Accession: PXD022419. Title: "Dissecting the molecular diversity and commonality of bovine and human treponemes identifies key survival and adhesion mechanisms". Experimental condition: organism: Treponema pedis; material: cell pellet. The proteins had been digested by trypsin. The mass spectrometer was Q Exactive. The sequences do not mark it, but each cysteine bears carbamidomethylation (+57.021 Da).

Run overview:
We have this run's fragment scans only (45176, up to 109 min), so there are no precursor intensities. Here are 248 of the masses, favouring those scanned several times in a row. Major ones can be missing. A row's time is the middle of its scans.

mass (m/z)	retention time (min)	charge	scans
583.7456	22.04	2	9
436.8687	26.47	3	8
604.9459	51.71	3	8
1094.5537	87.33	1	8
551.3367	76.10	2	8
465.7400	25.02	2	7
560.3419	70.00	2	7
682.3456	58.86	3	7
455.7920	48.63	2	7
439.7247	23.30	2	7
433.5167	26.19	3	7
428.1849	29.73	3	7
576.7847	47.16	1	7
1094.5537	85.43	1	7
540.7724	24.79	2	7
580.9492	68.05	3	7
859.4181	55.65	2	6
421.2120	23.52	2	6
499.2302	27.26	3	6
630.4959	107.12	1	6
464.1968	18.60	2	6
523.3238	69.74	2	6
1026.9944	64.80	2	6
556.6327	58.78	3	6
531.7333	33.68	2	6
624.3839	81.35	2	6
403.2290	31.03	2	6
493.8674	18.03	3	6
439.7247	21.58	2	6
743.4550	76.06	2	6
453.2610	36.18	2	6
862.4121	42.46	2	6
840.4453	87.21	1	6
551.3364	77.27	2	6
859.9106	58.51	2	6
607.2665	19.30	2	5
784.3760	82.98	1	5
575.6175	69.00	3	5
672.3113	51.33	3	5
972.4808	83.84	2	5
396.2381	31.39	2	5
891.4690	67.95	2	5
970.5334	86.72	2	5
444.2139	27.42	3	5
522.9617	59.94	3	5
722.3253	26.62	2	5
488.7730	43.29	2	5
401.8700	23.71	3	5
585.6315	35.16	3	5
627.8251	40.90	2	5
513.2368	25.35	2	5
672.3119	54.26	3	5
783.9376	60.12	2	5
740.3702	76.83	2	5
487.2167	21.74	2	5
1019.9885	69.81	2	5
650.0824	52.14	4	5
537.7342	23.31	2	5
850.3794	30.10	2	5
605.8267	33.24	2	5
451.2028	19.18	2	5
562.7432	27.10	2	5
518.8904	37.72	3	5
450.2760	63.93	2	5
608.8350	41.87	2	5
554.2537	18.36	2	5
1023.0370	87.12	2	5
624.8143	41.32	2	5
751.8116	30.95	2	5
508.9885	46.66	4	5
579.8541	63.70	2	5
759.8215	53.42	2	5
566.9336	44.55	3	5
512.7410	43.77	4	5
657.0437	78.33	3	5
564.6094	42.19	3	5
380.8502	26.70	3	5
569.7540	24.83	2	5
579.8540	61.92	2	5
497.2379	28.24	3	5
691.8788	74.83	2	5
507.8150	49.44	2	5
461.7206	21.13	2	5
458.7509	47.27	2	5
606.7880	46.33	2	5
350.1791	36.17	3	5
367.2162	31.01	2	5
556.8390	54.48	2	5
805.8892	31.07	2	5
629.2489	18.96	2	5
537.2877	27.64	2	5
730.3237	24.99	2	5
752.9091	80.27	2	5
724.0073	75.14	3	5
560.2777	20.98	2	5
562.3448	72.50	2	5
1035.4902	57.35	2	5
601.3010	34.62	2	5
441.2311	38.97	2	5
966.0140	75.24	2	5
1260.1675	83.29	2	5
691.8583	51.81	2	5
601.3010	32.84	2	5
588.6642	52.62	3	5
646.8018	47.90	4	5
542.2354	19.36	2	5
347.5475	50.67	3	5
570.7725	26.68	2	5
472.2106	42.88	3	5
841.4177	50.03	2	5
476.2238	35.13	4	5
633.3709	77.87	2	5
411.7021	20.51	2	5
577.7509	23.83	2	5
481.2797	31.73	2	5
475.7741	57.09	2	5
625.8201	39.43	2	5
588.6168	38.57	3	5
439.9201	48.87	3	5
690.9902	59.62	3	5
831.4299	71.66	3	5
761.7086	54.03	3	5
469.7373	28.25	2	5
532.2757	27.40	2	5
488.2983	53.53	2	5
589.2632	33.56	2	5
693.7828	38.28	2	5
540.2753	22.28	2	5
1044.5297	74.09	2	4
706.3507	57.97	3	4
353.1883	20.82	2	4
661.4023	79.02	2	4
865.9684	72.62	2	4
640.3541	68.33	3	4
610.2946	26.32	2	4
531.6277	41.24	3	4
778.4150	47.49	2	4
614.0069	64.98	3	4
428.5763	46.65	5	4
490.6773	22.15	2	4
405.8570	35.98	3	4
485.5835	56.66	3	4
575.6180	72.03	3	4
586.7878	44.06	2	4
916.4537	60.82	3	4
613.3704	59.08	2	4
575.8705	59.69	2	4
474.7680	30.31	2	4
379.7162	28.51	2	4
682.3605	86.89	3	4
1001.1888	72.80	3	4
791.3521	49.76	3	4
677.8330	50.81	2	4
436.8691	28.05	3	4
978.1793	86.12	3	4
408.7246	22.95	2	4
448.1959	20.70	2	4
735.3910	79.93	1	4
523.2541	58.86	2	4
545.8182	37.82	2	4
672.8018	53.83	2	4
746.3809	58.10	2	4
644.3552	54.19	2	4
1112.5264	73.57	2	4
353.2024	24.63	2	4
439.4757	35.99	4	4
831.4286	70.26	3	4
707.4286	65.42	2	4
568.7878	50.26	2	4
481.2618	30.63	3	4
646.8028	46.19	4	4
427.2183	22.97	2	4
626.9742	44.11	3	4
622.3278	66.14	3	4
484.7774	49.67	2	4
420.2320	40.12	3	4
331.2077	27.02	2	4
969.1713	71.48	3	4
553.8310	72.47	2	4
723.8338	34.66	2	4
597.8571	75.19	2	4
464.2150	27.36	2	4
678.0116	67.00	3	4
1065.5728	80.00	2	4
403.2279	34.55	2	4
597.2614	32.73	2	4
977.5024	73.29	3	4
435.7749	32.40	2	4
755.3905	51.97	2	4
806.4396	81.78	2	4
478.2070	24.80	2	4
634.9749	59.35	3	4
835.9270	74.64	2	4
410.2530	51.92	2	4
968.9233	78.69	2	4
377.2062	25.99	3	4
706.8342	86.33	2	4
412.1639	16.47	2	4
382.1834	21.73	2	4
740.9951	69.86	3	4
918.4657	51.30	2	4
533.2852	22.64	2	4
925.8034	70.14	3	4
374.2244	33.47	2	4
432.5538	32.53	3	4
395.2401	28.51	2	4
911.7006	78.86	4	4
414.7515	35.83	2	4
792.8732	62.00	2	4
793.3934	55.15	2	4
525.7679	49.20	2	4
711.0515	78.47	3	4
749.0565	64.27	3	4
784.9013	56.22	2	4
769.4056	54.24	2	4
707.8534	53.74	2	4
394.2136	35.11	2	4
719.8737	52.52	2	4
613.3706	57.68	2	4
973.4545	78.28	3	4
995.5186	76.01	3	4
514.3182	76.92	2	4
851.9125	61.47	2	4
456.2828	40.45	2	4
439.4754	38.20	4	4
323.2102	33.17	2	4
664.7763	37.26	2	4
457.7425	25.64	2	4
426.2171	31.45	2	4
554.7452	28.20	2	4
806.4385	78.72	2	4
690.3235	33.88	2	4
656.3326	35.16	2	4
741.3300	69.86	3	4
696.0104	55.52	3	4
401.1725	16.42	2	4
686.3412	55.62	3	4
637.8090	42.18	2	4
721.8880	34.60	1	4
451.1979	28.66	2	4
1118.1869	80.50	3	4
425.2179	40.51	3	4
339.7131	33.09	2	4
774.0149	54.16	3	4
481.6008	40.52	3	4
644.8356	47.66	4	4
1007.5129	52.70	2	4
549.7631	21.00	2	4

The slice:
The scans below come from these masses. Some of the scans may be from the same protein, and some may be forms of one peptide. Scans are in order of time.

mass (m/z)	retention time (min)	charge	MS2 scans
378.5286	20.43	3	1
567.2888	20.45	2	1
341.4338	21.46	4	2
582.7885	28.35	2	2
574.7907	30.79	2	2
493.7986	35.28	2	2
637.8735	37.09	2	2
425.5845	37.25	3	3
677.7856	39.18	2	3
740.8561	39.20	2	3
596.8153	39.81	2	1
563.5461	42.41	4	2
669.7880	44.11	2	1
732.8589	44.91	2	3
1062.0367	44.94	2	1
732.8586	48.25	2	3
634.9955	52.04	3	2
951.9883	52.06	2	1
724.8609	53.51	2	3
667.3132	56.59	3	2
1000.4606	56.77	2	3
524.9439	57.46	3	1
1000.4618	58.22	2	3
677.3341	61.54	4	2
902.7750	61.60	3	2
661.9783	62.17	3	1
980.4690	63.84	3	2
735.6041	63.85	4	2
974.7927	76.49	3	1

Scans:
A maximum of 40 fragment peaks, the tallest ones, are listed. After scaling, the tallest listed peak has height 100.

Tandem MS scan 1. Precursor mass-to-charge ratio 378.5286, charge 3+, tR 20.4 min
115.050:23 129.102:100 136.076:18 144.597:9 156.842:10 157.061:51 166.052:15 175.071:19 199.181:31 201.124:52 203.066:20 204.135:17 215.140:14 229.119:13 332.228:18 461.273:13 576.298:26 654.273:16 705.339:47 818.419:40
Putative peptide: SDIIEDEKGK
Certainty: 99%
Protein: 5'-nucleotidase (TPE_0395, S6A2R0, Treponema pedis)
Marked peaks:
y1-18	129.102
a2	175.071
b2	203.066
y2	204.135
y3	332.228
y4	461.273
y5	576.298
y6	705.339
y7	818.419

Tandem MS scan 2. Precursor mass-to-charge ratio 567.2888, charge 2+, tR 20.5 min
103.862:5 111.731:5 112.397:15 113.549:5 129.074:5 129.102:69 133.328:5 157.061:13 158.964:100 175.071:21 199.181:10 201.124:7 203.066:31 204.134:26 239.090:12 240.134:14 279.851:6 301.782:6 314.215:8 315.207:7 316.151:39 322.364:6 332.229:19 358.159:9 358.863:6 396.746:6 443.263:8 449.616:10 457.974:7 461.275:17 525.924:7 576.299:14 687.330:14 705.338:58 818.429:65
Same neutral mass as scan 1, in a different charge state and at about the same time. The peaks in common include scan 1's b2, y2, y3, y4, y5, y6 and y7.
Putative peptide: SDIIEDEKGK
Certainty: 99%
Protein: 5'-nucleotidase (TPE_0395, S6A2R0, Treponema pedis)
Marked peaks:
y1-18	129.102
a2	175.071
b2	203.066
y2	204.134
y3-17	315.207
b3	316.151
y3	332.229
int IED	358.159
y4-18	443.263
y4	461.275
y5	576.299
y6-18	687.330
y6	705.338
y7	818.429

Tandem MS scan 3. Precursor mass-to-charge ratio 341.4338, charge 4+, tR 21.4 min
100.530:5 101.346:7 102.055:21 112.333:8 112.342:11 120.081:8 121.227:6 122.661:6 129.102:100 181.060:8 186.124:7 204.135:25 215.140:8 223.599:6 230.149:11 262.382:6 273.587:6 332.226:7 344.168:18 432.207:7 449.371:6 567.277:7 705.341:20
Relative to scan 1, this peptide measures about 229.14 Da heavier. Shared peaks include that scan's y2, y3 and y6. Shifted by that mass: scan 1's b2 to 432.207 (b4 here).
Putative peptide: TKSDIIEDEKGK
Certainty: 90%
Protein: 5'-nucleotidase (TPE_0395, S6A2R0, Treponema pedis)
Marked peaks:
E immonium	102.055
y1-18	129.102
y2-18	186.124
y2	204.135
b2	230.149
y3	332.226
y6-18^2	344.168
b4	432.207
y10^2	567.277
y6	705.341

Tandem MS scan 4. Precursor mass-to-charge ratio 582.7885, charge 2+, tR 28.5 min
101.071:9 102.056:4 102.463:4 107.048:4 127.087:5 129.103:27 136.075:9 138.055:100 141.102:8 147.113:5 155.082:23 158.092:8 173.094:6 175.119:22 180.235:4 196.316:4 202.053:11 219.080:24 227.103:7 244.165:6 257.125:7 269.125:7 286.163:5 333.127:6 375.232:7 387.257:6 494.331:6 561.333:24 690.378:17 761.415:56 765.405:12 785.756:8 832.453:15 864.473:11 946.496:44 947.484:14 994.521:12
Putative peptide: AM(+15.99)NAAESVSIR
Certainty: 99%
Protein: 5'-nucleotidase (TPE_0395, S6A2R0, Treponema pedis)
Marked peaks:
E immonium	102.056
b2-64	155.082
y1-17	158.092
y1	175.119
b2	219.080
int NAA	257.125
b3-64	269.125
b3	333.127
y3	375.232
y5	561.333
y6	690.378
y7	761.415
y8	832.453
y9	946.496

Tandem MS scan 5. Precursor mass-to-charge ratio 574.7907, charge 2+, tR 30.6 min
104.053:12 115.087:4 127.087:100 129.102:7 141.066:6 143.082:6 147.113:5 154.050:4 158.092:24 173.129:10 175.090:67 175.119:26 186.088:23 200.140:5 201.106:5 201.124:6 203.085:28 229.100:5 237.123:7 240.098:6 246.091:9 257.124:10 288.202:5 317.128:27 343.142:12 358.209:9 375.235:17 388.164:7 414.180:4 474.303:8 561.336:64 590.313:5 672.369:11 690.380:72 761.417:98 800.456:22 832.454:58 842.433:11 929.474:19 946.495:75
Against scan 4, the neutral mass is about 16.00 Da lighter. Recurring here: that scan's y1, y3, y5, y6, y7, y8 and y9. Moved by the same mass: that scan's b2 to 203.085, b3 to 317.128.
Putative peptide: AMNAAESVSIR
Certainty: 99%
Protein: 5'-nucleotidase (TPE_0395, S6A2R0, Treponema pedis)
Marked peaks:
M immonium	104.053
int AA-28	115.087
int AA	143.082
y1-17	158.092
int SI-28	173.129
a2	175.090
y1	175.119
int NA	186.088
int SI	201.124
b2	203.085
int MN	246.091
int NAA	257.124
y2	288.202
b3	317.128
y3-17	358.209
y3	375.235
b4	388.164
y4	474.303
y5	561.336
y6-18	672.369
y6	690.380
y7	761.417
y8	832.454
y9-17	929.474
y9	946.495

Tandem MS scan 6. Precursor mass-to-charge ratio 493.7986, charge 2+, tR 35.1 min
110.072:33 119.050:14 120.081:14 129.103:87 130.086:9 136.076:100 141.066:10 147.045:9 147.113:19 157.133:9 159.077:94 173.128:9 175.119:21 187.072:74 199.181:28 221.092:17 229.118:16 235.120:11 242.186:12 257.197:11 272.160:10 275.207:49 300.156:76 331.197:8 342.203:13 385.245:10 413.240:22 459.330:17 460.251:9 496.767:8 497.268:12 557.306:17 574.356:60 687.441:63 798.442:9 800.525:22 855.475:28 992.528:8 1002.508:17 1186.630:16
Putative peptide: DALIDAIKK
Certainty: 99%
Protein: 5'-nucleotidase (TPE_0395, S6A2R0, Treponema pedis)
Marked peaks:
y1-18	129.103
y1-17	130.086
y1	147.113
a2	159.077
b2	187.072
int ID	229.118
int IK	242.186
y2-18	257.197
a3	272.160
y2	275.207
b3	300.156
int LID	342.203
a4	385.245
b4	413.240
y4	459.330
y5	574.356
y6	687.441
y7	800.525
Apparently also in the isolation window: YGAPPHGGIAPGLDR, charge 3, m/z 493.26; its peaks: y1 175.119, b2 221.092, y4 460.251, y5 557.306, y8 798.442, y9 855.475, y10 992.528, y12 1186.630

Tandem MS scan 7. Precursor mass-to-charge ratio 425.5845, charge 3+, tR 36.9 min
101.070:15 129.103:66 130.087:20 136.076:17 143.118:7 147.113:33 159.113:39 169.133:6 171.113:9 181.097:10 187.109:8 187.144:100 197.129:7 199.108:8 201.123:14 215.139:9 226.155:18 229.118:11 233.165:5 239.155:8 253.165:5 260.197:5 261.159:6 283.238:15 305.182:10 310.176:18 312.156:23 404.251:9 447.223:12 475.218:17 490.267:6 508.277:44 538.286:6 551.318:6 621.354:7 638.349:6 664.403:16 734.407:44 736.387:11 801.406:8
Putative peptide: TITPKPVDYIK
Certainty: 99%
Protein: 5'-nucleotidase (TPE_0395, S6A2R0, Treponema pedis)
Marked peaks:
y1-18	129.103
y1-17	130.087
Y immonium	136.076
y1	147.113
int TP-28	171.113
int TP-18	181.097
a2	187.144
b2-18	197.129
int TP	199.108
b2	215.139
int PK	226.155
y2	260.197
y5-18^2	310.176
int PVD	312.156
int PVDY	475.218
b9^2	508.277
y4	538.286
b6-17	621.354
y6	734.407
Apparently also in the isolation window: SVLFVGTK, charge 2, m/z 425.76; its peaks: b2 187.109, y3 305.182, y4 404.251, y5 551.318, y6 664.403

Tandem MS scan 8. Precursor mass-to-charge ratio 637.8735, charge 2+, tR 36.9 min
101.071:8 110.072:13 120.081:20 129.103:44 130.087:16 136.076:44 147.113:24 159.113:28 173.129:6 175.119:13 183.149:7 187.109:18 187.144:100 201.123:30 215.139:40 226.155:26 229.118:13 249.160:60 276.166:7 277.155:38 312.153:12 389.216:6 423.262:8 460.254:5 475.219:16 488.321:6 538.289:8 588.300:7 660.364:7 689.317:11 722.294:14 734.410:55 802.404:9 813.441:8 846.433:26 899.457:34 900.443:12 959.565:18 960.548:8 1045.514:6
Same neutral mass as scan 7, at another charge and at about the same time. The peaks in common include scan 7's b2, y1, y4 and y6.
Putative peptide: TITPKPVDYIK
Certainty: 99%
Protein: 5'-nucleotidase (TPE_0395, S6A2R0, Treponema pedis)
Marked peaks:
y1-18	129.103
y1-17	130.087
Y immonium	136.076
y1	147.113
a2	187.144
b2	215.139
y3	423.262
int PVDY	475.219
y4	538.289
int PVDYI	588.300
y6	734.410
y8	959.565
Apparently also in the isolation window: IYVPLNDAQGGK, charge 2, m/z 637.84; its peaks: b2 277.155, y4 389.216, y5 460.254, y8 802.404, y9 899.457

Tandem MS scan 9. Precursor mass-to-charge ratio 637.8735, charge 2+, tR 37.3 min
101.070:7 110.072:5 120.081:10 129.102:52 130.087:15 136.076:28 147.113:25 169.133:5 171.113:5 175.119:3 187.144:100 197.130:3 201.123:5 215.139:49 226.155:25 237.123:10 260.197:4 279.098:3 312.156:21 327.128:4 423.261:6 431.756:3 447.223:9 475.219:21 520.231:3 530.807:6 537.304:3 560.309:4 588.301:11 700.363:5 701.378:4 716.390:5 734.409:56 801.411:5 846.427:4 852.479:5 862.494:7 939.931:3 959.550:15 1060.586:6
The same precursor as scan 8 and at about the same time. The peaks in common include scan 8's b2, y1, y3, y6 and y8.
Putative peptide: TITPKPVDYIK
Certainty: 99%
Protein: 5'-nucleotidase (TPE_0395, S6A2R0, Treponema pedis)
Marked peaks:
y1-18	129.102
y1-17	130.087
Y immonium	136.076
y1	147.113
a2	187.144
b2-18	197.130
b2	215.139
int PK	226.155
y2	260.197
int DY	279.098
int PVD	312.156
y3	423.261
y7^2	431.756
int PVDY	475.219
y9^2	530.807
int PKPVD	537.304
int PVDYI	588.301
int PKPVDY	700.363
y6-18	716.390
y6	734.409
b8	852.479
y7	862.494
y8	959.550

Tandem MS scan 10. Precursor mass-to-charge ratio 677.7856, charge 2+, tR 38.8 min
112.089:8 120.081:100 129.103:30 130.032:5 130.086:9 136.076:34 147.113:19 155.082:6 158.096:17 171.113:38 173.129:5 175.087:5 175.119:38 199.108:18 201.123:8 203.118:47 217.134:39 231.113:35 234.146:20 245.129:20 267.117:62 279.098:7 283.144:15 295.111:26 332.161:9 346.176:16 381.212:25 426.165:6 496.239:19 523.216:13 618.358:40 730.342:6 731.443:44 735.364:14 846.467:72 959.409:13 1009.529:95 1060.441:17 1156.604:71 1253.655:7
Putative peptide: M(+15.99)FTGGDAYDFSK
Certainty: 99%
Protein: 5'-nucleotidase (TPE_0395, S6A2R0, Treponema pedis)
Marked peaks:
F immonium	120.081
y1-18	129.103
y1-17	130.086
Y immonium	136.076
y1	147.113
b2-64	231.113
y2	234.146
a2	267.117
b2	295.111
b3-64	332.161
y3	381.212
int YDF	426.165
y4	496.239
y6	730.342
y9	959.409

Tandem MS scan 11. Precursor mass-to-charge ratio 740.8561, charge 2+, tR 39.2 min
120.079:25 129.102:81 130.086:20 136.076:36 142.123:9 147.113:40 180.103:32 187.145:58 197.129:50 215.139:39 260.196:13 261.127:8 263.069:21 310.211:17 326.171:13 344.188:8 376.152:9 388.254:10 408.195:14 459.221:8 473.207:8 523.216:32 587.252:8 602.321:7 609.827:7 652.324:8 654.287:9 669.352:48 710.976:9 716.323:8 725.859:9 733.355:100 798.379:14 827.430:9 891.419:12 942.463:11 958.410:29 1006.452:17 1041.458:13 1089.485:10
Putative peptide: ITLM(+15.99)DGTPLDM(+15.99)NK
Certainty: 99%
Protein: 5'-nucleotidase (TPE_0395, S6A2R0, Treponema pedis)
Marked peaks:
y1-18	129.102
y1-17	130.086
y1	147.113
a2	187.145
b2-18	197.129
b2	215.139
int LM(+15.99)	261.127
int M(+15.99)D	263.069
b3-18	310.211
int PLD	326.171
int LM(+15.99)D	376.152
y3	408.195
y4-64	459.221
int PLDM(+15.99)	473.207
y4	523.216
int PLDM(+15.99)N	587.252
y6-17	716.323
y6	733.355
y8-64	827.430
y8	891.419
y9	1006.452
y10-64	1089.485

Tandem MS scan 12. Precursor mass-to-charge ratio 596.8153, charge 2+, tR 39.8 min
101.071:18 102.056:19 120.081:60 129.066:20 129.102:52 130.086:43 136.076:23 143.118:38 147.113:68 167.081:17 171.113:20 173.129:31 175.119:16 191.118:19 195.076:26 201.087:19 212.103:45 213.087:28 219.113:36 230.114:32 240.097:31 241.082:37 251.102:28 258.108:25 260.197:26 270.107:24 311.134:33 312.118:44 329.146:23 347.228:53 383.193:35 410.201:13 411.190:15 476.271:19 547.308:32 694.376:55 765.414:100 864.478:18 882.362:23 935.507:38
Putative peptide: QEAVAFAESIK
Certainty: 99%
Protein: DUF1490 domain-containing protein (TPE_1125, S6A3J6, Treponema pedis)
Marked peaks:
a1	101.071
E immonium	102.056
F immonium	120.081
y1-18	129.102
y1-17	130.086
int AV-28	143.118
y1	147.113
int AV	171.113
int AF-28	191.118
int EA	201.087
int AF	219.113
a2	230.114
b2-18	240.097
b2-17	241.082
b2	258.108
y2	260.197
b3-18	311.134
b3-17	312.118
b3	329.146
y3	347.228
b4-18	410.201
b4-17	411.190
y4	476.271
y5	547.308
y6	694.376
y7	765.414
y8	864.478

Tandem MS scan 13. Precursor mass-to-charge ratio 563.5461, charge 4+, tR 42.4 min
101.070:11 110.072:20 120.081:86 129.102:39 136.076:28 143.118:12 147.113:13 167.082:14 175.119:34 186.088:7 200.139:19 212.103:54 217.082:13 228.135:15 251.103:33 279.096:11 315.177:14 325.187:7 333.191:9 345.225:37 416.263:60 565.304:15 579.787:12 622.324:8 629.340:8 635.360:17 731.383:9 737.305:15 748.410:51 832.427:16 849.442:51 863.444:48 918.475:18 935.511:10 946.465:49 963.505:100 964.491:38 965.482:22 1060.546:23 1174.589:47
Putative peptide: KAIDHGINNPNITDGQFAGLR
Certainty: 99%
Protein: 5'-nucleotidase (TPE_0395, S6A2R0, Treponema pedis)
Marked peaks:
Q immonium	101.070
H immonium	110.072
F immonium	120.081
y1	175.119
int GQ	186.088
b2	200.139
int NP	212.103
int TD	217.082
int IN	228.135
int PNI	325.187
y3	345.225
y4	416.263
b5	565.304
b6	622.324
y7-17	731.383
y7	748.410
b8-17	832.427
b8	849.442
y8	863.444
a9	935.511
b9-17	946.465
b9	963.505
y9	964.491
b10	1060.546
b11	1174.589

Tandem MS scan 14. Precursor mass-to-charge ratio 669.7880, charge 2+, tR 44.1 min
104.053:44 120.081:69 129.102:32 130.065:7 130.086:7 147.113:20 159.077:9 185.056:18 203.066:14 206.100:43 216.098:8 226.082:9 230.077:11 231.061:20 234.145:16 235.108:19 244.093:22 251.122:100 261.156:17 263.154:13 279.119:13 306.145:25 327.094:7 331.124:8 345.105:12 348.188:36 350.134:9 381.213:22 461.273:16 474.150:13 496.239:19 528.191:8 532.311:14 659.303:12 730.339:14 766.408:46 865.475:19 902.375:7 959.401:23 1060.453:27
Against scan 10, this peptide measures about 16.00 Da lighter. Shared peaks include that scan's y1, y2, y3, y4, y6 and y9. Shifted by that mass: that scan's b2 to 279.119.
Putative peptide: MFTGGDAYDFSK
Certainty: 99%
Protein: 5'-nucleotidase (TPE_0395, S6A2R0, Treponema pedis)
Marked peaks:
M immonium	104.053
F immonium	120.081
y1-18	129.102
y1-17	130.086
y1	147.113
int TG	159.077
int TGG	216.098
int GGD	230.077
y2	234.145
int AY	235.108
int GDA	244.093
a2	251.122
b2	279.119
int FTG	306.145
int TGGD	331.124
int DAY	350.134
y3	381.213
y4	496.239
y5	659.303
y6	730.339
y8	902.375
y9	959.401
y10	1060.453

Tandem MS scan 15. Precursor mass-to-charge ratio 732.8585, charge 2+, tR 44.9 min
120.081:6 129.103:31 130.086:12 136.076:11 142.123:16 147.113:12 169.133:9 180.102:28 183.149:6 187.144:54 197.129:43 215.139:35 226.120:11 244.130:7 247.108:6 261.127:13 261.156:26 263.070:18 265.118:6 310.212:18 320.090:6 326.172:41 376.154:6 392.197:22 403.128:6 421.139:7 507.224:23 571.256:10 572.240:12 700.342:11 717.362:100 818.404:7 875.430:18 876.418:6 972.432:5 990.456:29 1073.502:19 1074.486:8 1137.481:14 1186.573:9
Against scan 11, the neutral mass is about 16.00 Da lighter. Recurring here: scan 11's b2 and y1. Shifted by that mass: scan 11's y3 to 392.197, y4 to 507.224, y6 to 717.362, y8 to 875.430, y9 to 990.456.
Putative peptide: ITLM(+15.99)DGTPLDMNK
Certainty: 99%
Protein: 5'-nucleotidase (TPE_0395, S6A2R0, Treponema pedis)
Marked peaks:
y1-18	129.103
y1-17	130.086
y1	147.113
a2	187.144
b2-18	197.129
b2	215.139
y2-17	244.130
int LM(+15.99)	261.127
y2	261.156
int M(+15.99)D	263.070
b3-18	310.212
int M(+15.99)DG	320.090
int PLD	326.172
int LM(+15.99)D	376.154
y3	392.197
int M(+15.99)DGT	421.139
y4	507.224
int PLDMN	571.256
y6-17	700.342
y6	717.362
y7	818.404
y8	875.430
y9	990.456
y10-64	1073.502
y10	1137.481
y11-64	1186.573

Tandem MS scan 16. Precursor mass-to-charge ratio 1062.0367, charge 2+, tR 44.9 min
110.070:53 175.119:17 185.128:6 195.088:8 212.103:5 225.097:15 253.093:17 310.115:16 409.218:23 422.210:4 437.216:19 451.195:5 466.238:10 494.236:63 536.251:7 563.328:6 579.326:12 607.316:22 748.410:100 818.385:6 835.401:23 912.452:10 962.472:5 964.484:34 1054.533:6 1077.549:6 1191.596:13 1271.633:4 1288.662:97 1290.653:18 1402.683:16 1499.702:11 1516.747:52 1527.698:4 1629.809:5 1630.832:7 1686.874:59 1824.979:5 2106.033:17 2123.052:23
Against scan 13, this peptide measures about 128.10 Da lighter. Shared peaks include scan 13's y1, y7 and y9. Moved by the same mass: scan 13's b5 to 437.216 (b4 here), b6 to 494.236 (b5 here), b9 to 835.401 (b8 here).
Putative peptide: AIDHGINNPNITDGQFAGLR
Certainty: 99%
Protein: 5'-nucleotidase (TPE_0395, S6A2R0, Treponema pedis)
Marked peaks:
H immonium	110.070
y1	175.119
b2	185.128
int HG	195.088
int NP	212.103
int DH-28	225.097
int DH	253.093
int DHG	310.115
a4	409.218
int HGIN	422.210
b4	437.216
a5	466.238
b5	494.236
y5	563.328
a6	579.326
b6	607.316
y7	748.410
b8-17	818.385
b8	835.401
y17^2	912.452
y9	964.484
y10	1077.549
y11	1191.596
y12-17	1271.633
y12	1288.662
y13	1402.683
y14-17	1499.702
y14	1516.747
y15	1629.809
y16	1686.874
precursor	2123.052

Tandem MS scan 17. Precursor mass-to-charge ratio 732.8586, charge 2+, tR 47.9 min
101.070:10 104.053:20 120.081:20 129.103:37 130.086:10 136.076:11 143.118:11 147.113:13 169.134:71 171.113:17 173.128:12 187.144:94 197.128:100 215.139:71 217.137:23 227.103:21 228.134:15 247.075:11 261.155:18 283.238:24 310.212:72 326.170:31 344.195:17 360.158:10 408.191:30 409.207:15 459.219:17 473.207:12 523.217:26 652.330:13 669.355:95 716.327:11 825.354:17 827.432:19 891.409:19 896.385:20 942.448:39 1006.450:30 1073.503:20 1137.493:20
Same precursor as scan 15, but 3 min later. A modification may sit on another residue here, which would move the fragments between the two sites. The peaks in common include scan 15's b2, y1, y2 and y10.
Putative peptide: ITLMDGTPLDM(+15.99)NK
Certainty: 99%
Protein: 5'-nucleotidase (TPE_0395, S6A2R0, Treponema pedis)
Marked peaks:
M immonium	104.053
y1-18	129.103
y1-17	130.086
y1	147.113
a2	187.144
b2-18	197.128
b2	215.139
int MD	247.075
y2	261.155
b3-18	310.212
int PLD	326.170
y3-64	344.195
int LMD	360.158
y3	408.191
y4-64	459.219
int PLDM(+15.99)	473.207
y4	523.217
y6-64	669.355
y6-17	716.327
y9-64	942.448
y9	1006.450
y10	1137.493

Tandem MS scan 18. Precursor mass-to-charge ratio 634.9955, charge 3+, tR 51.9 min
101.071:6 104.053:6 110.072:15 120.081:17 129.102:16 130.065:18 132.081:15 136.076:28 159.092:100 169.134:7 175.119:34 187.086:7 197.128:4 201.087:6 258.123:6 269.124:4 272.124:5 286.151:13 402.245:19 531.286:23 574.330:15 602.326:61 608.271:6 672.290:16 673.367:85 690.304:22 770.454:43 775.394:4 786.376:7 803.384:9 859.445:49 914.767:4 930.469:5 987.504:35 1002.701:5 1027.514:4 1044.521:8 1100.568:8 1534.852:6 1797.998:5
Putative peptide: SDKGSNTLLGAWAAEVQR
Certainty: 99%
Protein: 5'-nucleotidase (TPE_0395, S6A2R0, Treponema pedis)
Marked peaks:
Q immonium	101.071
W immonium	159.092
y1	175.119
int AE	201.087
int AW	258.123
int AAE	272.124
y2-17	286.151
y3	402.245
y4	531.286
y5	602.326
b7-18	672.290
y6	673.367
b7	690.304
a8	775.394
b8-17	786.376
b8	803.384
y7	859.445
y8	930.469
y9	987.504
b11-17	1027.514
b11	1044.521
y10	1100.568

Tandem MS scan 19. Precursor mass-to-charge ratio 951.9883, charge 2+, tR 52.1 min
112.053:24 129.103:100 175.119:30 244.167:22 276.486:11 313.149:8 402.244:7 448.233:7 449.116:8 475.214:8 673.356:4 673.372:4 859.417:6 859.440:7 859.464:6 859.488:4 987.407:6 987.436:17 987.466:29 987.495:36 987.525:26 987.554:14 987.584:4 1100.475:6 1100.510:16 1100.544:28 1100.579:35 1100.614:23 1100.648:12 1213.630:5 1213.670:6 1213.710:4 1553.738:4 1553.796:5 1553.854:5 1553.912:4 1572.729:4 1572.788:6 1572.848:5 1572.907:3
The same neutral mass as scan 18, in a different charge state and at about the same time. Shared peaks include that scan's y1, y3, y6, y7, y9 and y10.
Putative peptide: SDKGSNTLLGAWAAEVQR
Certainty: 99%
Protein: 5'-nucleotidase (TPE_0395, S6A2R0, Treponema pedis)
Marked peaks:
y1	175.119
b3-18	313.149
y3	402.244
b5	475.214
y6	673.356
y7	859.440
y9	987.495
y10	1100.579
y11	1213.670
y15	1572.788

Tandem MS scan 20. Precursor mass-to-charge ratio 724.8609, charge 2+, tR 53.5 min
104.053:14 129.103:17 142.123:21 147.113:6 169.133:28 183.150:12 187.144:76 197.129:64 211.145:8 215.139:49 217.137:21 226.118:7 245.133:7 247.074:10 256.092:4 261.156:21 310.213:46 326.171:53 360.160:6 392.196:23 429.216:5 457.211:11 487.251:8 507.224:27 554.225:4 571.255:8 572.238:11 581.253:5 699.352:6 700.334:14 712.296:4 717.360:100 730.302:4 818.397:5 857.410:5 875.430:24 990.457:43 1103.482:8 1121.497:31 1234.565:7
Compared with scan 15, this peptide measures about 16.00 Da lighter. Recurring here: scan 15's b2, y1, y2, y3, y4, y6, y8 and y9. Shifted by that mass: scan 15's y10 to 1121.497.
Putative peptide: ITLMDGTPLDMNK
Certainty: 99%
Protein: 5'-nucleotidase (TPE_0395, S6A2R0, Treponema pedis)
Marked peaks:
M immonium	104.053
y1-18	129.103
y1	147.113
int PL-28	183.150
a2	187.144
b2-18	197.129
int PL	211.145
b2	215.139
int LM-28	217.137
int LM	245.133
int MD	247.074
y2	261.156
b3-18	310.213
int PLD	326.171
int LMD	360.160
y3	392.196
y8-18^2	429.216
int PLDM	457.211
y4	507.224
int PLDMN	571.255
y6-18	699.352
y6-17	700.334
y6	717.360
y8	875.430
y9	990.457
y10-18	1103.482
y10	1121.497

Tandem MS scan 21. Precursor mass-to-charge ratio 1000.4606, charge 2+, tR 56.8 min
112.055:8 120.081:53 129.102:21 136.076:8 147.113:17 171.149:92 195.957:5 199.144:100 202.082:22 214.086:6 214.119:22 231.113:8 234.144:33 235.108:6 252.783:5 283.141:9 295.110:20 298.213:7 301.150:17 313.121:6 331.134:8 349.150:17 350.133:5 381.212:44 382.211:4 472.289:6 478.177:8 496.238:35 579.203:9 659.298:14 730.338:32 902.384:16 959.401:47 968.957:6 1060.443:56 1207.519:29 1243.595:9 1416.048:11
Against scan 10, the neutral mass is about 645.35 Da heavier. Shared peaks include scan 10's y1, y2, y3, y4, y6 and y9.
Putative peptide: VVVNSFM(+15.99)FTGGDAYDFSK
Certainty: 99%
Protein: 5'-nucleotidase (TPE_0395, S6A2R0, Treponema pedis)
Marked peaks:
F immonium	120.081
y1-18	129.102
Y immonium	136.076
y1	147.113
a2	171.149
b2	199.144
int NS	202.082
int VN	214.119
y2	234.144
int SF	235.108
int VNS-18	283.141
int FM(+15.99)	295.110
b3	298.213
int VNS	301.150
int NSF	349.150
int DAY	350.133
y3	381.212
y4	496.238
y5	659.298
y6	730.338
y8	902.384
y9	959.401
y10	1060.443
y11	1207.519

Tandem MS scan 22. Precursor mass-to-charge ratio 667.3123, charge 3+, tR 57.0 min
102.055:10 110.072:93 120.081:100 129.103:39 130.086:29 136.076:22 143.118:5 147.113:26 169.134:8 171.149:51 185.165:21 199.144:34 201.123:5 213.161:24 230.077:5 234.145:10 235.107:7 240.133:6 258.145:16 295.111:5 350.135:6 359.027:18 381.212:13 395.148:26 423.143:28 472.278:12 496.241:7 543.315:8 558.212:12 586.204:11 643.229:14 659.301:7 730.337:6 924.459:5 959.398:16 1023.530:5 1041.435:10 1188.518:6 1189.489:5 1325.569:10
The same neutral mass as scan 21, in a different charge state and at about the same time. The peaks in common include scan 21's b2, y1, y2, y3, y4, y5, y6 and y9.
Putative peptide: VVVNSFM(+15.99)FTGGDAYDFSK
Certainty: 90%
Protein: 5'-nucleotidase (TPE_0395, S6A2R0, Treponema pedis)
Marked peaks:
F immonium	120.081
y1-18	129.103
y1-17	130.086
Y immonium	136.076
y1	147.113
a2	171.149
b2	199.144
int GGD	230.077
y2	234.145
int SF	235.107
int FM(+15.99)	295.111
int DAY	350.135
y3	381.212
y4	496.241
y5	659.301
y6	730.337
y9	959.398

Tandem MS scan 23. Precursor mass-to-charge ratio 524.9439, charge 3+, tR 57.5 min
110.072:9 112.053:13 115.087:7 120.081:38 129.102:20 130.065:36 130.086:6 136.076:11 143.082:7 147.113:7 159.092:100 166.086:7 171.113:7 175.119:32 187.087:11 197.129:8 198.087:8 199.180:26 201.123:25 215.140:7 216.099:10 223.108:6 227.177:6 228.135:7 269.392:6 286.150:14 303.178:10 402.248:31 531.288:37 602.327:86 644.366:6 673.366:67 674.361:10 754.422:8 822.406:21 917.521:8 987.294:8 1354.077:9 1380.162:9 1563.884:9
Against scan 19, this peptide measures about 330.15 Da lighter. The peaks in common include that scan's y1, y3 and y6.
Putative peptide: GSNTLLGAWAAEVQR
Certainty: 90%
Protein: 5'-nucleotidase (TPE_0395, S6A2R0, Treponema pedis)
Marked peaks:
int AA-28	115.087
int AA	143.082
W immonium	159.092
int LG	171.113
y1	175.119
int TL-18	197.129
int NT-18	198.087
int LL-28	199.180
int TL	215.140
int NT	216.099
int LL	227.177
int VQ	228.135
y2-17	286.150
y2	303.178
y3	402.248
y4	531.288
y5	602.327
y6	673.366

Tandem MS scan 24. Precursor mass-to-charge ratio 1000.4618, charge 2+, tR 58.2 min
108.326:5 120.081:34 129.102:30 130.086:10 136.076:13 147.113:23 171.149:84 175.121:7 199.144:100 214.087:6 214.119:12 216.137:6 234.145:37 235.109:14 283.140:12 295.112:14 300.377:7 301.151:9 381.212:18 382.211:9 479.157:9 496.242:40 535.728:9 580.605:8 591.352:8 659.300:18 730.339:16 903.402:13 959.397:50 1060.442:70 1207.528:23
The same precursor as scan 21. Recurring here: that scan's y2, y3, y4, y5, y6, y9, y10 and y11.
Putative peptide: VVVNSFM(+15.99)FTGGDAYDFSK
Certainty: 99%
Protein: 5'-nucleotidase (TPE_0395, S6A2R0, Treponema pedis)
Marked peaks:
F immonium	120.081
y1-18	129.102
y1-17	130.086
Y immonium	136.076
y1	147.113
a2	171.149
b2	199.144
int VN	214.119
y2-18	216.137
y2	234.145
int SF	235.109
int VNS-18	283.140
int FM(+15.99)	295.112
int VNS	301.151
y3	381.212
y4	496.242
y5	659.300
y6	730.339
y9	959.397
y10	1060.442
y11	1207.528

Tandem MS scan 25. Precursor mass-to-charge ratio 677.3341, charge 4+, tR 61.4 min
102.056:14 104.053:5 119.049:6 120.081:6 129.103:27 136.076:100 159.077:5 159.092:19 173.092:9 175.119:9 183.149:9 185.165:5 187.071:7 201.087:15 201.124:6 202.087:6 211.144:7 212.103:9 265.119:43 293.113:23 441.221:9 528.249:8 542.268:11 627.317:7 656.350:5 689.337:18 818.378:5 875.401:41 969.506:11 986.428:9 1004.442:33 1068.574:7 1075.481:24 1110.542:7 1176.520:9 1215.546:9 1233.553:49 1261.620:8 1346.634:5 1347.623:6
Putative peptide: YEAELKPIMGEVIGTAEGEFTHER
Certainty: 99%
Protein: 5'-nucleotidase (TPE_0395, S6A2R0, Treponema pedis)
Marked peaks:
E immonium	102.056
M immonium	104.053
F immonium	120.081
Y immonium	136.076
int GT	159.077
int TA	173.092
y1	175.119
int PI-28	183.149
int GE	187.071
int EA	201.087
int PI	211.144
a2	265.119
b2	293.113
y3	441.221
int PIMGE	528.249
y4	542.268
int PIMGEV	627.317
y5	689.337
y6	818.378
y7	875.401
y8-18	986.428
y8	1004.442
y9	1075.481
y10	1176.520
y11-18	1215.546
y11	1233.553
b11	1261.620
y12	1346.634

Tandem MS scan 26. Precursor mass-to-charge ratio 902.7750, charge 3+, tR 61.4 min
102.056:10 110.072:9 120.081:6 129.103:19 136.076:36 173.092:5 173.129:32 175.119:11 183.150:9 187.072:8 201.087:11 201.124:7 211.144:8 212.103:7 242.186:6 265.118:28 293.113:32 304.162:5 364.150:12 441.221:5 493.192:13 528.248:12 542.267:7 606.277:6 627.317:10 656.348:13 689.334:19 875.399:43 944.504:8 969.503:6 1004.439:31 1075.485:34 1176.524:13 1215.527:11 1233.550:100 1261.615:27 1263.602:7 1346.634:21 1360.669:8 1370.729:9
The same neutral mass as scan 25, in a different charge state and at about the same time. The peaks in common include that scan's y4, y5, y7, y8, y9, y10, y11 and y12.
Putative peptide: YEAELKPIMGEVIGTAEGEFTHER
Certainty: 99%
Protein: 5'-nucleotidase (TPE_0395, S6A2R0, Treponema pedis)
Marked peaks:
E immonium	102.056
H immonium	110.072
F immonium	120.081
Y immonium	136.076
int TA	173.092
y1	175.119
int PI-28	183.150
int GE	187.072
int EA	201.087
int PI	211.144
int LK	242.186
a2	265.118
b2	293.113
y2	304.162
b3	364.150
y3	441.221
b4	493.192
int PIMGE	528.248
y4	542.267
b5	606.277
int PIMGEV	627.317
y5	689.334
y7	875.399
b8	944.504
y8	1004.439
y9	1075.485
y10	1176.524
y11-18	1215.527
y11	1233.550
b11	1261.615
y23-17^2	1263.602
y12	1346.634
b12	1360.669

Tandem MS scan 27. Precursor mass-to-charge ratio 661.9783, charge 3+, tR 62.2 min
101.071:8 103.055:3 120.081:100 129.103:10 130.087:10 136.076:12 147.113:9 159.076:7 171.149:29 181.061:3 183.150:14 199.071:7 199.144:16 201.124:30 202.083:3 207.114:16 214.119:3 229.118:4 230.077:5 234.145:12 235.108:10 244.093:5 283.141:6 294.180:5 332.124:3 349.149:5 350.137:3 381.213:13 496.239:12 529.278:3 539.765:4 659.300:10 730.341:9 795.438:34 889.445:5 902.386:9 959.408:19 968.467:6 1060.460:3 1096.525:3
Relative to scan 21, the neutral mass is about 15.99 Da lighter. Shared peaks include that scan's y2, y3, y4, y5, y6, y8, y9 and y10.
Putative peptide: VVVNSFMFTGGDAYDFSK
Certainty: 99%
Protein: 5'-nucleotidase (TPE_0395, S6A2R0, Treponema pedis)
Marked peaks:
F immonium	120.081
y1-18	129.103
y1-17	130.087
Y immonium	136.076
y1	147.113
int TG	159.076
a2	171.149
b2	199.144
int NS	202.083
int SF-28	207.114
int VN	214.119
int GGD	230.077
y2	234.145
int SF	235.108
int GDA	244.093
int NSF	349.149
int DAY	350.137
y3	381.213
y4	496.239
y5	659.300
y6	730.341
y8	902.386
y9	959.408
y10	1060.460

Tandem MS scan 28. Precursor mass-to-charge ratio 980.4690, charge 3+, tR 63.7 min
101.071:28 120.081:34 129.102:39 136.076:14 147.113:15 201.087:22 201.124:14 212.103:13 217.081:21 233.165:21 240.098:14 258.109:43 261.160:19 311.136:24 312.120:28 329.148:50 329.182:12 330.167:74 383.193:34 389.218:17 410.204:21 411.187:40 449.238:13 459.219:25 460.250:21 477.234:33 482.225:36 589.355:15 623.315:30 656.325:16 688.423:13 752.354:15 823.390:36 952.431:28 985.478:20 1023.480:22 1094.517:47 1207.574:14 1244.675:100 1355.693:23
Against scan 12, the neutral mass is about 1746.77 Da heavier. The peaks in common include that scan's b2, b3 and y1.
Putative peptide: QEAVAFAESIKEDAQDIAAEAEYNQAK
Certainty: 90%
Protein: DUF1490 domain-containing protein (TPE_1125, S6A3J6, Treponema pedis)
Marked peaks:
a1	101.071
F immonium	120.081
y1-18	129.102
Y immonium	136.076
y1	147.113
int EA	201.087
y2-17	201.124
int ES	217.081
b2-18	240.098
b2	258.109
b3-18	311.136
b3-17	312.120
b3	329.148
y3-17	329.182
int ESI	330.167
int AVAF	389.218
b4-18	410.204
b4-17	411.187
y4	460.250
b5-17	482.225
y5	623.315
y6	752.354
y7	823.390
y8	952.431
b19-18^2	985.478
y9	1023.480
y10	1094.517
y11	1207.574

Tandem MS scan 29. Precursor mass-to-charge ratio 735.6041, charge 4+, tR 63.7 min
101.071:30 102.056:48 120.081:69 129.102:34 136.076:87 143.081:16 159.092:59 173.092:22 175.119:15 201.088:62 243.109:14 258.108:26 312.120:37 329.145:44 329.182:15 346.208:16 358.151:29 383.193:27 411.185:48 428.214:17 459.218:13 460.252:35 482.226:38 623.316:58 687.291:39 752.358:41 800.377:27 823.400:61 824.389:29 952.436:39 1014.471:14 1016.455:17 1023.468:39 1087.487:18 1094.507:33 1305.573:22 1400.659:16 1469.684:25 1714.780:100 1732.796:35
Same neutral mass as scan 28, in a different charge state and at about the same time. Recurring here: that scan's b3, y4, y5, y6, y7, y8, y9 and y10.
Putative peptide: QEAVAFAESIKEDAQDIAAEAEYNQAK
Certainty: 90%
Protein: DUF1490 domain-containing protein (TPE_1125, S6A3J6, Treponema pedis)
Marked peaks:
a1	101.071
E immonium	102.056
F immonium	120.081
y1-18	129.102
Y immonium	136.076
int AA	143.081
int EA-28	173.092
int EA	201.088
int NQ	243.109
b2	258.108
b3-17	312.120
b3	329.145
y3-17	329.182
y3	346.208
b4-17	411.185
b4	428.214
y4	460.252
b5-17	482.226
y5	623.316
y6	752.358
b15-18^2	800.377
y7	823.400
y8	952.436
y9	1023.468
y10	1094.507
b13-18	1400.659
b16-18	1714.780
b16	1732.796

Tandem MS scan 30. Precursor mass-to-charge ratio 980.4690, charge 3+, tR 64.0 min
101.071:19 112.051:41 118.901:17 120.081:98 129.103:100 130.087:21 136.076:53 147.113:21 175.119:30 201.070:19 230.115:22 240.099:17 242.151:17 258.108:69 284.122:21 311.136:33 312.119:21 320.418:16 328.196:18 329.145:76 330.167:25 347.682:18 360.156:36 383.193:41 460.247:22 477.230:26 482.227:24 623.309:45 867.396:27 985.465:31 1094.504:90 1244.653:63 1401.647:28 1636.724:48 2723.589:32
Same precursor as scan 28 and at about the same time. Recurring here: scan 28's b2, b3, y1, y4, y5 and y10.
Putative peptide: QEAVAFAESIKEDAQDIAAEAEYNQAK
Certainty: 90%
Protein: DUF1490 domain-containing protein (TPE_1125, S6A3J6, Treponema pedis)
Marked peaks:
a1	101.071
F immonium	120.081
y1-18	129.103
y1-17	130.087
Y immonium	136.076
y1	147.113
a2	230.115
b2-18	240.099
b2	258.108
b3-18	311.136
b3-17	312.119
y3-18	328.196
b3	329.145
int ESI	330.167
y4	460.247
b5-17	482.227
y5	623.309
b19-18^2	985.465
y10	1094.504
b13-17	1401.647
y15	1636.724

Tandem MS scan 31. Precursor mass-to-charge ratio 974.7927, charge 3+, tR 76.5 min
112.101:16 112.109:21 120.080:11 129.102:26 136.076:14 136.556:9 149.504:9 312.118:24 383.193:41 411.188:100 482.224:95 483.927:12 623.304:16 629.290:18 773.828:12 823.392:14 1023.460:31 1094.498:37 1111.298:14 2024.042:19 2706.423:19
Compared with scan 28, this peptide measures about 17.03 Da lighter. Recurring here: that scan's y5, y7, y9 and y10. Shifted by that mass: scan 28's b3 to 312.118.
Putative peptide: (-17.03)-QEAVAFAESIKEDAQDIAAEAEYNQAK
Certainty: 90%
Protein: DUF1490 domain-containing protein (TPE_1125, S6A3J6, Treponema pedis)
Marked peaks:
F immonium	120.080
y1-18	129.102
Y immonium	136.076
b3	312.118
a4	383.193
b4	411.188
b5	482.224
y5	623.304
b6	629.290
y7	823.392
y9	1023.460
y10	1094.498

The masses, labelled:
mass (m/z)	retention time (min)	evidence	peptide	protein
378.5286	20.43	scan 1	SDIIEDEKGK	5'-nucleotidase (S6A2R0)
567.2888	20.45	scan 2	SDIIEDEKGK	5'-nucleotidase (S6A2R0)
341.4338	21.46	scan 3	TKSDIIEDEKGK	5'-nucleotidase (S6A2R0)
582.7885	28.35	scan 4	AM(+15.99)NAAESVSIR	5'-nucleotidase (S6A2R0)
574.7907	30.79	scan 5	AMNAAESVSIR	5'-nucleotidase (S6A2R0)
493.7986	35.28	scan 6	DALIDAIKK	5'-nucleotidase (S6A2R0)
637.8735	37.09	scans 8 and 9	TITPKPVDYIK	5'-nucleotidase (S6A2R0)
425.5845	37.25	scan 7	TITPKPVDYIK	5'-nucleotidase (S6A2R0)
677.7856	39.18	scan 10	M(+15.99)FTGGDAYDFSK	5'-nucleotidase (S6A2R0)
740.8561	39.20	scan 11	ITLM(+15.99)DGTPLDM(+15.99)NK	5'-nucleotidase (S6A2R0)
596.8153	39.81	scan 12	QEAVAFAESIK	DUF1490 domain-containing protein (S6A3J6)
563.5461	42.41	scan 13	KAIDHGINNPNITDGQFAGLR	5'-nucleotidase (S6A2R0)
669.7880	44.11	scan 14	MFTGGDAYDFSK	5'-nucleotidase (S6A2R0)
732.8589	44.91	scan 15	ITLM(+15.99)DGTPLDMNK	5'-nucleotidase (S6A2R0)
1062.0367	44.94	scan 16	AIDHGINNPNITDGQFAGLR	5'-nucleotidase (S6A2R0)
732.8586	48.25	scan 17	ITLMDGTPLDM(+15.99)NK	5'-nucleotidase (S6A2R0)
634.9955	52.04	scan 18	SDKGSNTLLGAWAAEVQR	5'-nucleotidase (S6A2R0)
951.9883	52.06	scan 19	SDKGSNTLLGAWAAEVQR	5'-nucleotidase (S6A2R0)
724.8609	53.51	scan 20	ITLMDGTPLDMNK	5'-nucleotidase (S6A2R0)
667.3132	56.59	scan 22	VVVNSFM(+15.99)FTGGDAYDFSK	5'-nucleotidase (S6A2R0)
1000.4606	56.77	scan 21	VVVNSFM(+15.99)FTGGDAYDFSK	5'-nucleotidase (S6A2R0)
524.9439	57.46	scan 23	GSNTLLGAWAAEVQR	5'-nucleotidase (S6A2R0)
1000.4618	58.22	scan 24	VVVNSFM(+15.99)FTGGDAYDFSK	5'-nucleotidase (S6A2R0)
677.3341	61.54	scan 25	YEAELKPIMGEVIGTAEGEFTHER	5'-nucleotidase (S6A2R0)
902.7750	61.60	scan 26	YEAELKPIMGEVIGTAEGEFTHER	5'-nucleotidase (S6A2R0)
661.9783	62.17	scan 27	VVVNSFMFTGGDAYDFSK	5'-nucleotidase (S6A2R0)
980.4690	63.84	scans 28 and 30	QEAVAFAESIKEDAQDIAAEAEYNQAK	DUF1490 domain-containing protein (S6A3J6)
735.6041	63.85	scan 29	QEAVAFAESIKEDAQDIAAEAEYNQAK	DUF1490 domain-containing protein (S6A3J6)
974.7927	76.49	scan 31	(-17.03)-QEAVAFAESIKEDAQDIAAEAEYNQAK	DUF1490 domain-containing protein (S6A3J6)

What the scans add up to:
- Scans 1, 2, 3, 4, 5, 6, 7, 8, 9, 10, 11, 13, 14, 15, 16, 17, 18, 19, 20, 21, 22, 23, 24, 25, 26 and 27: 13 peptides of 5'-nucleotidase (TPE_0395, S6A2R0, Treponema pedis). These scans cover residues 355-366, 372-413, 464-484, 500-512, 516-553 and 556-566 of its 570 residues.
- Scans 12, 28, 29, 30 and 31: 2 peptides of DUF1490 domain-containing protein (TPE_1125, S6A3J6, Treponema pedis). These scans cover residues 44-70 of its 72 residues.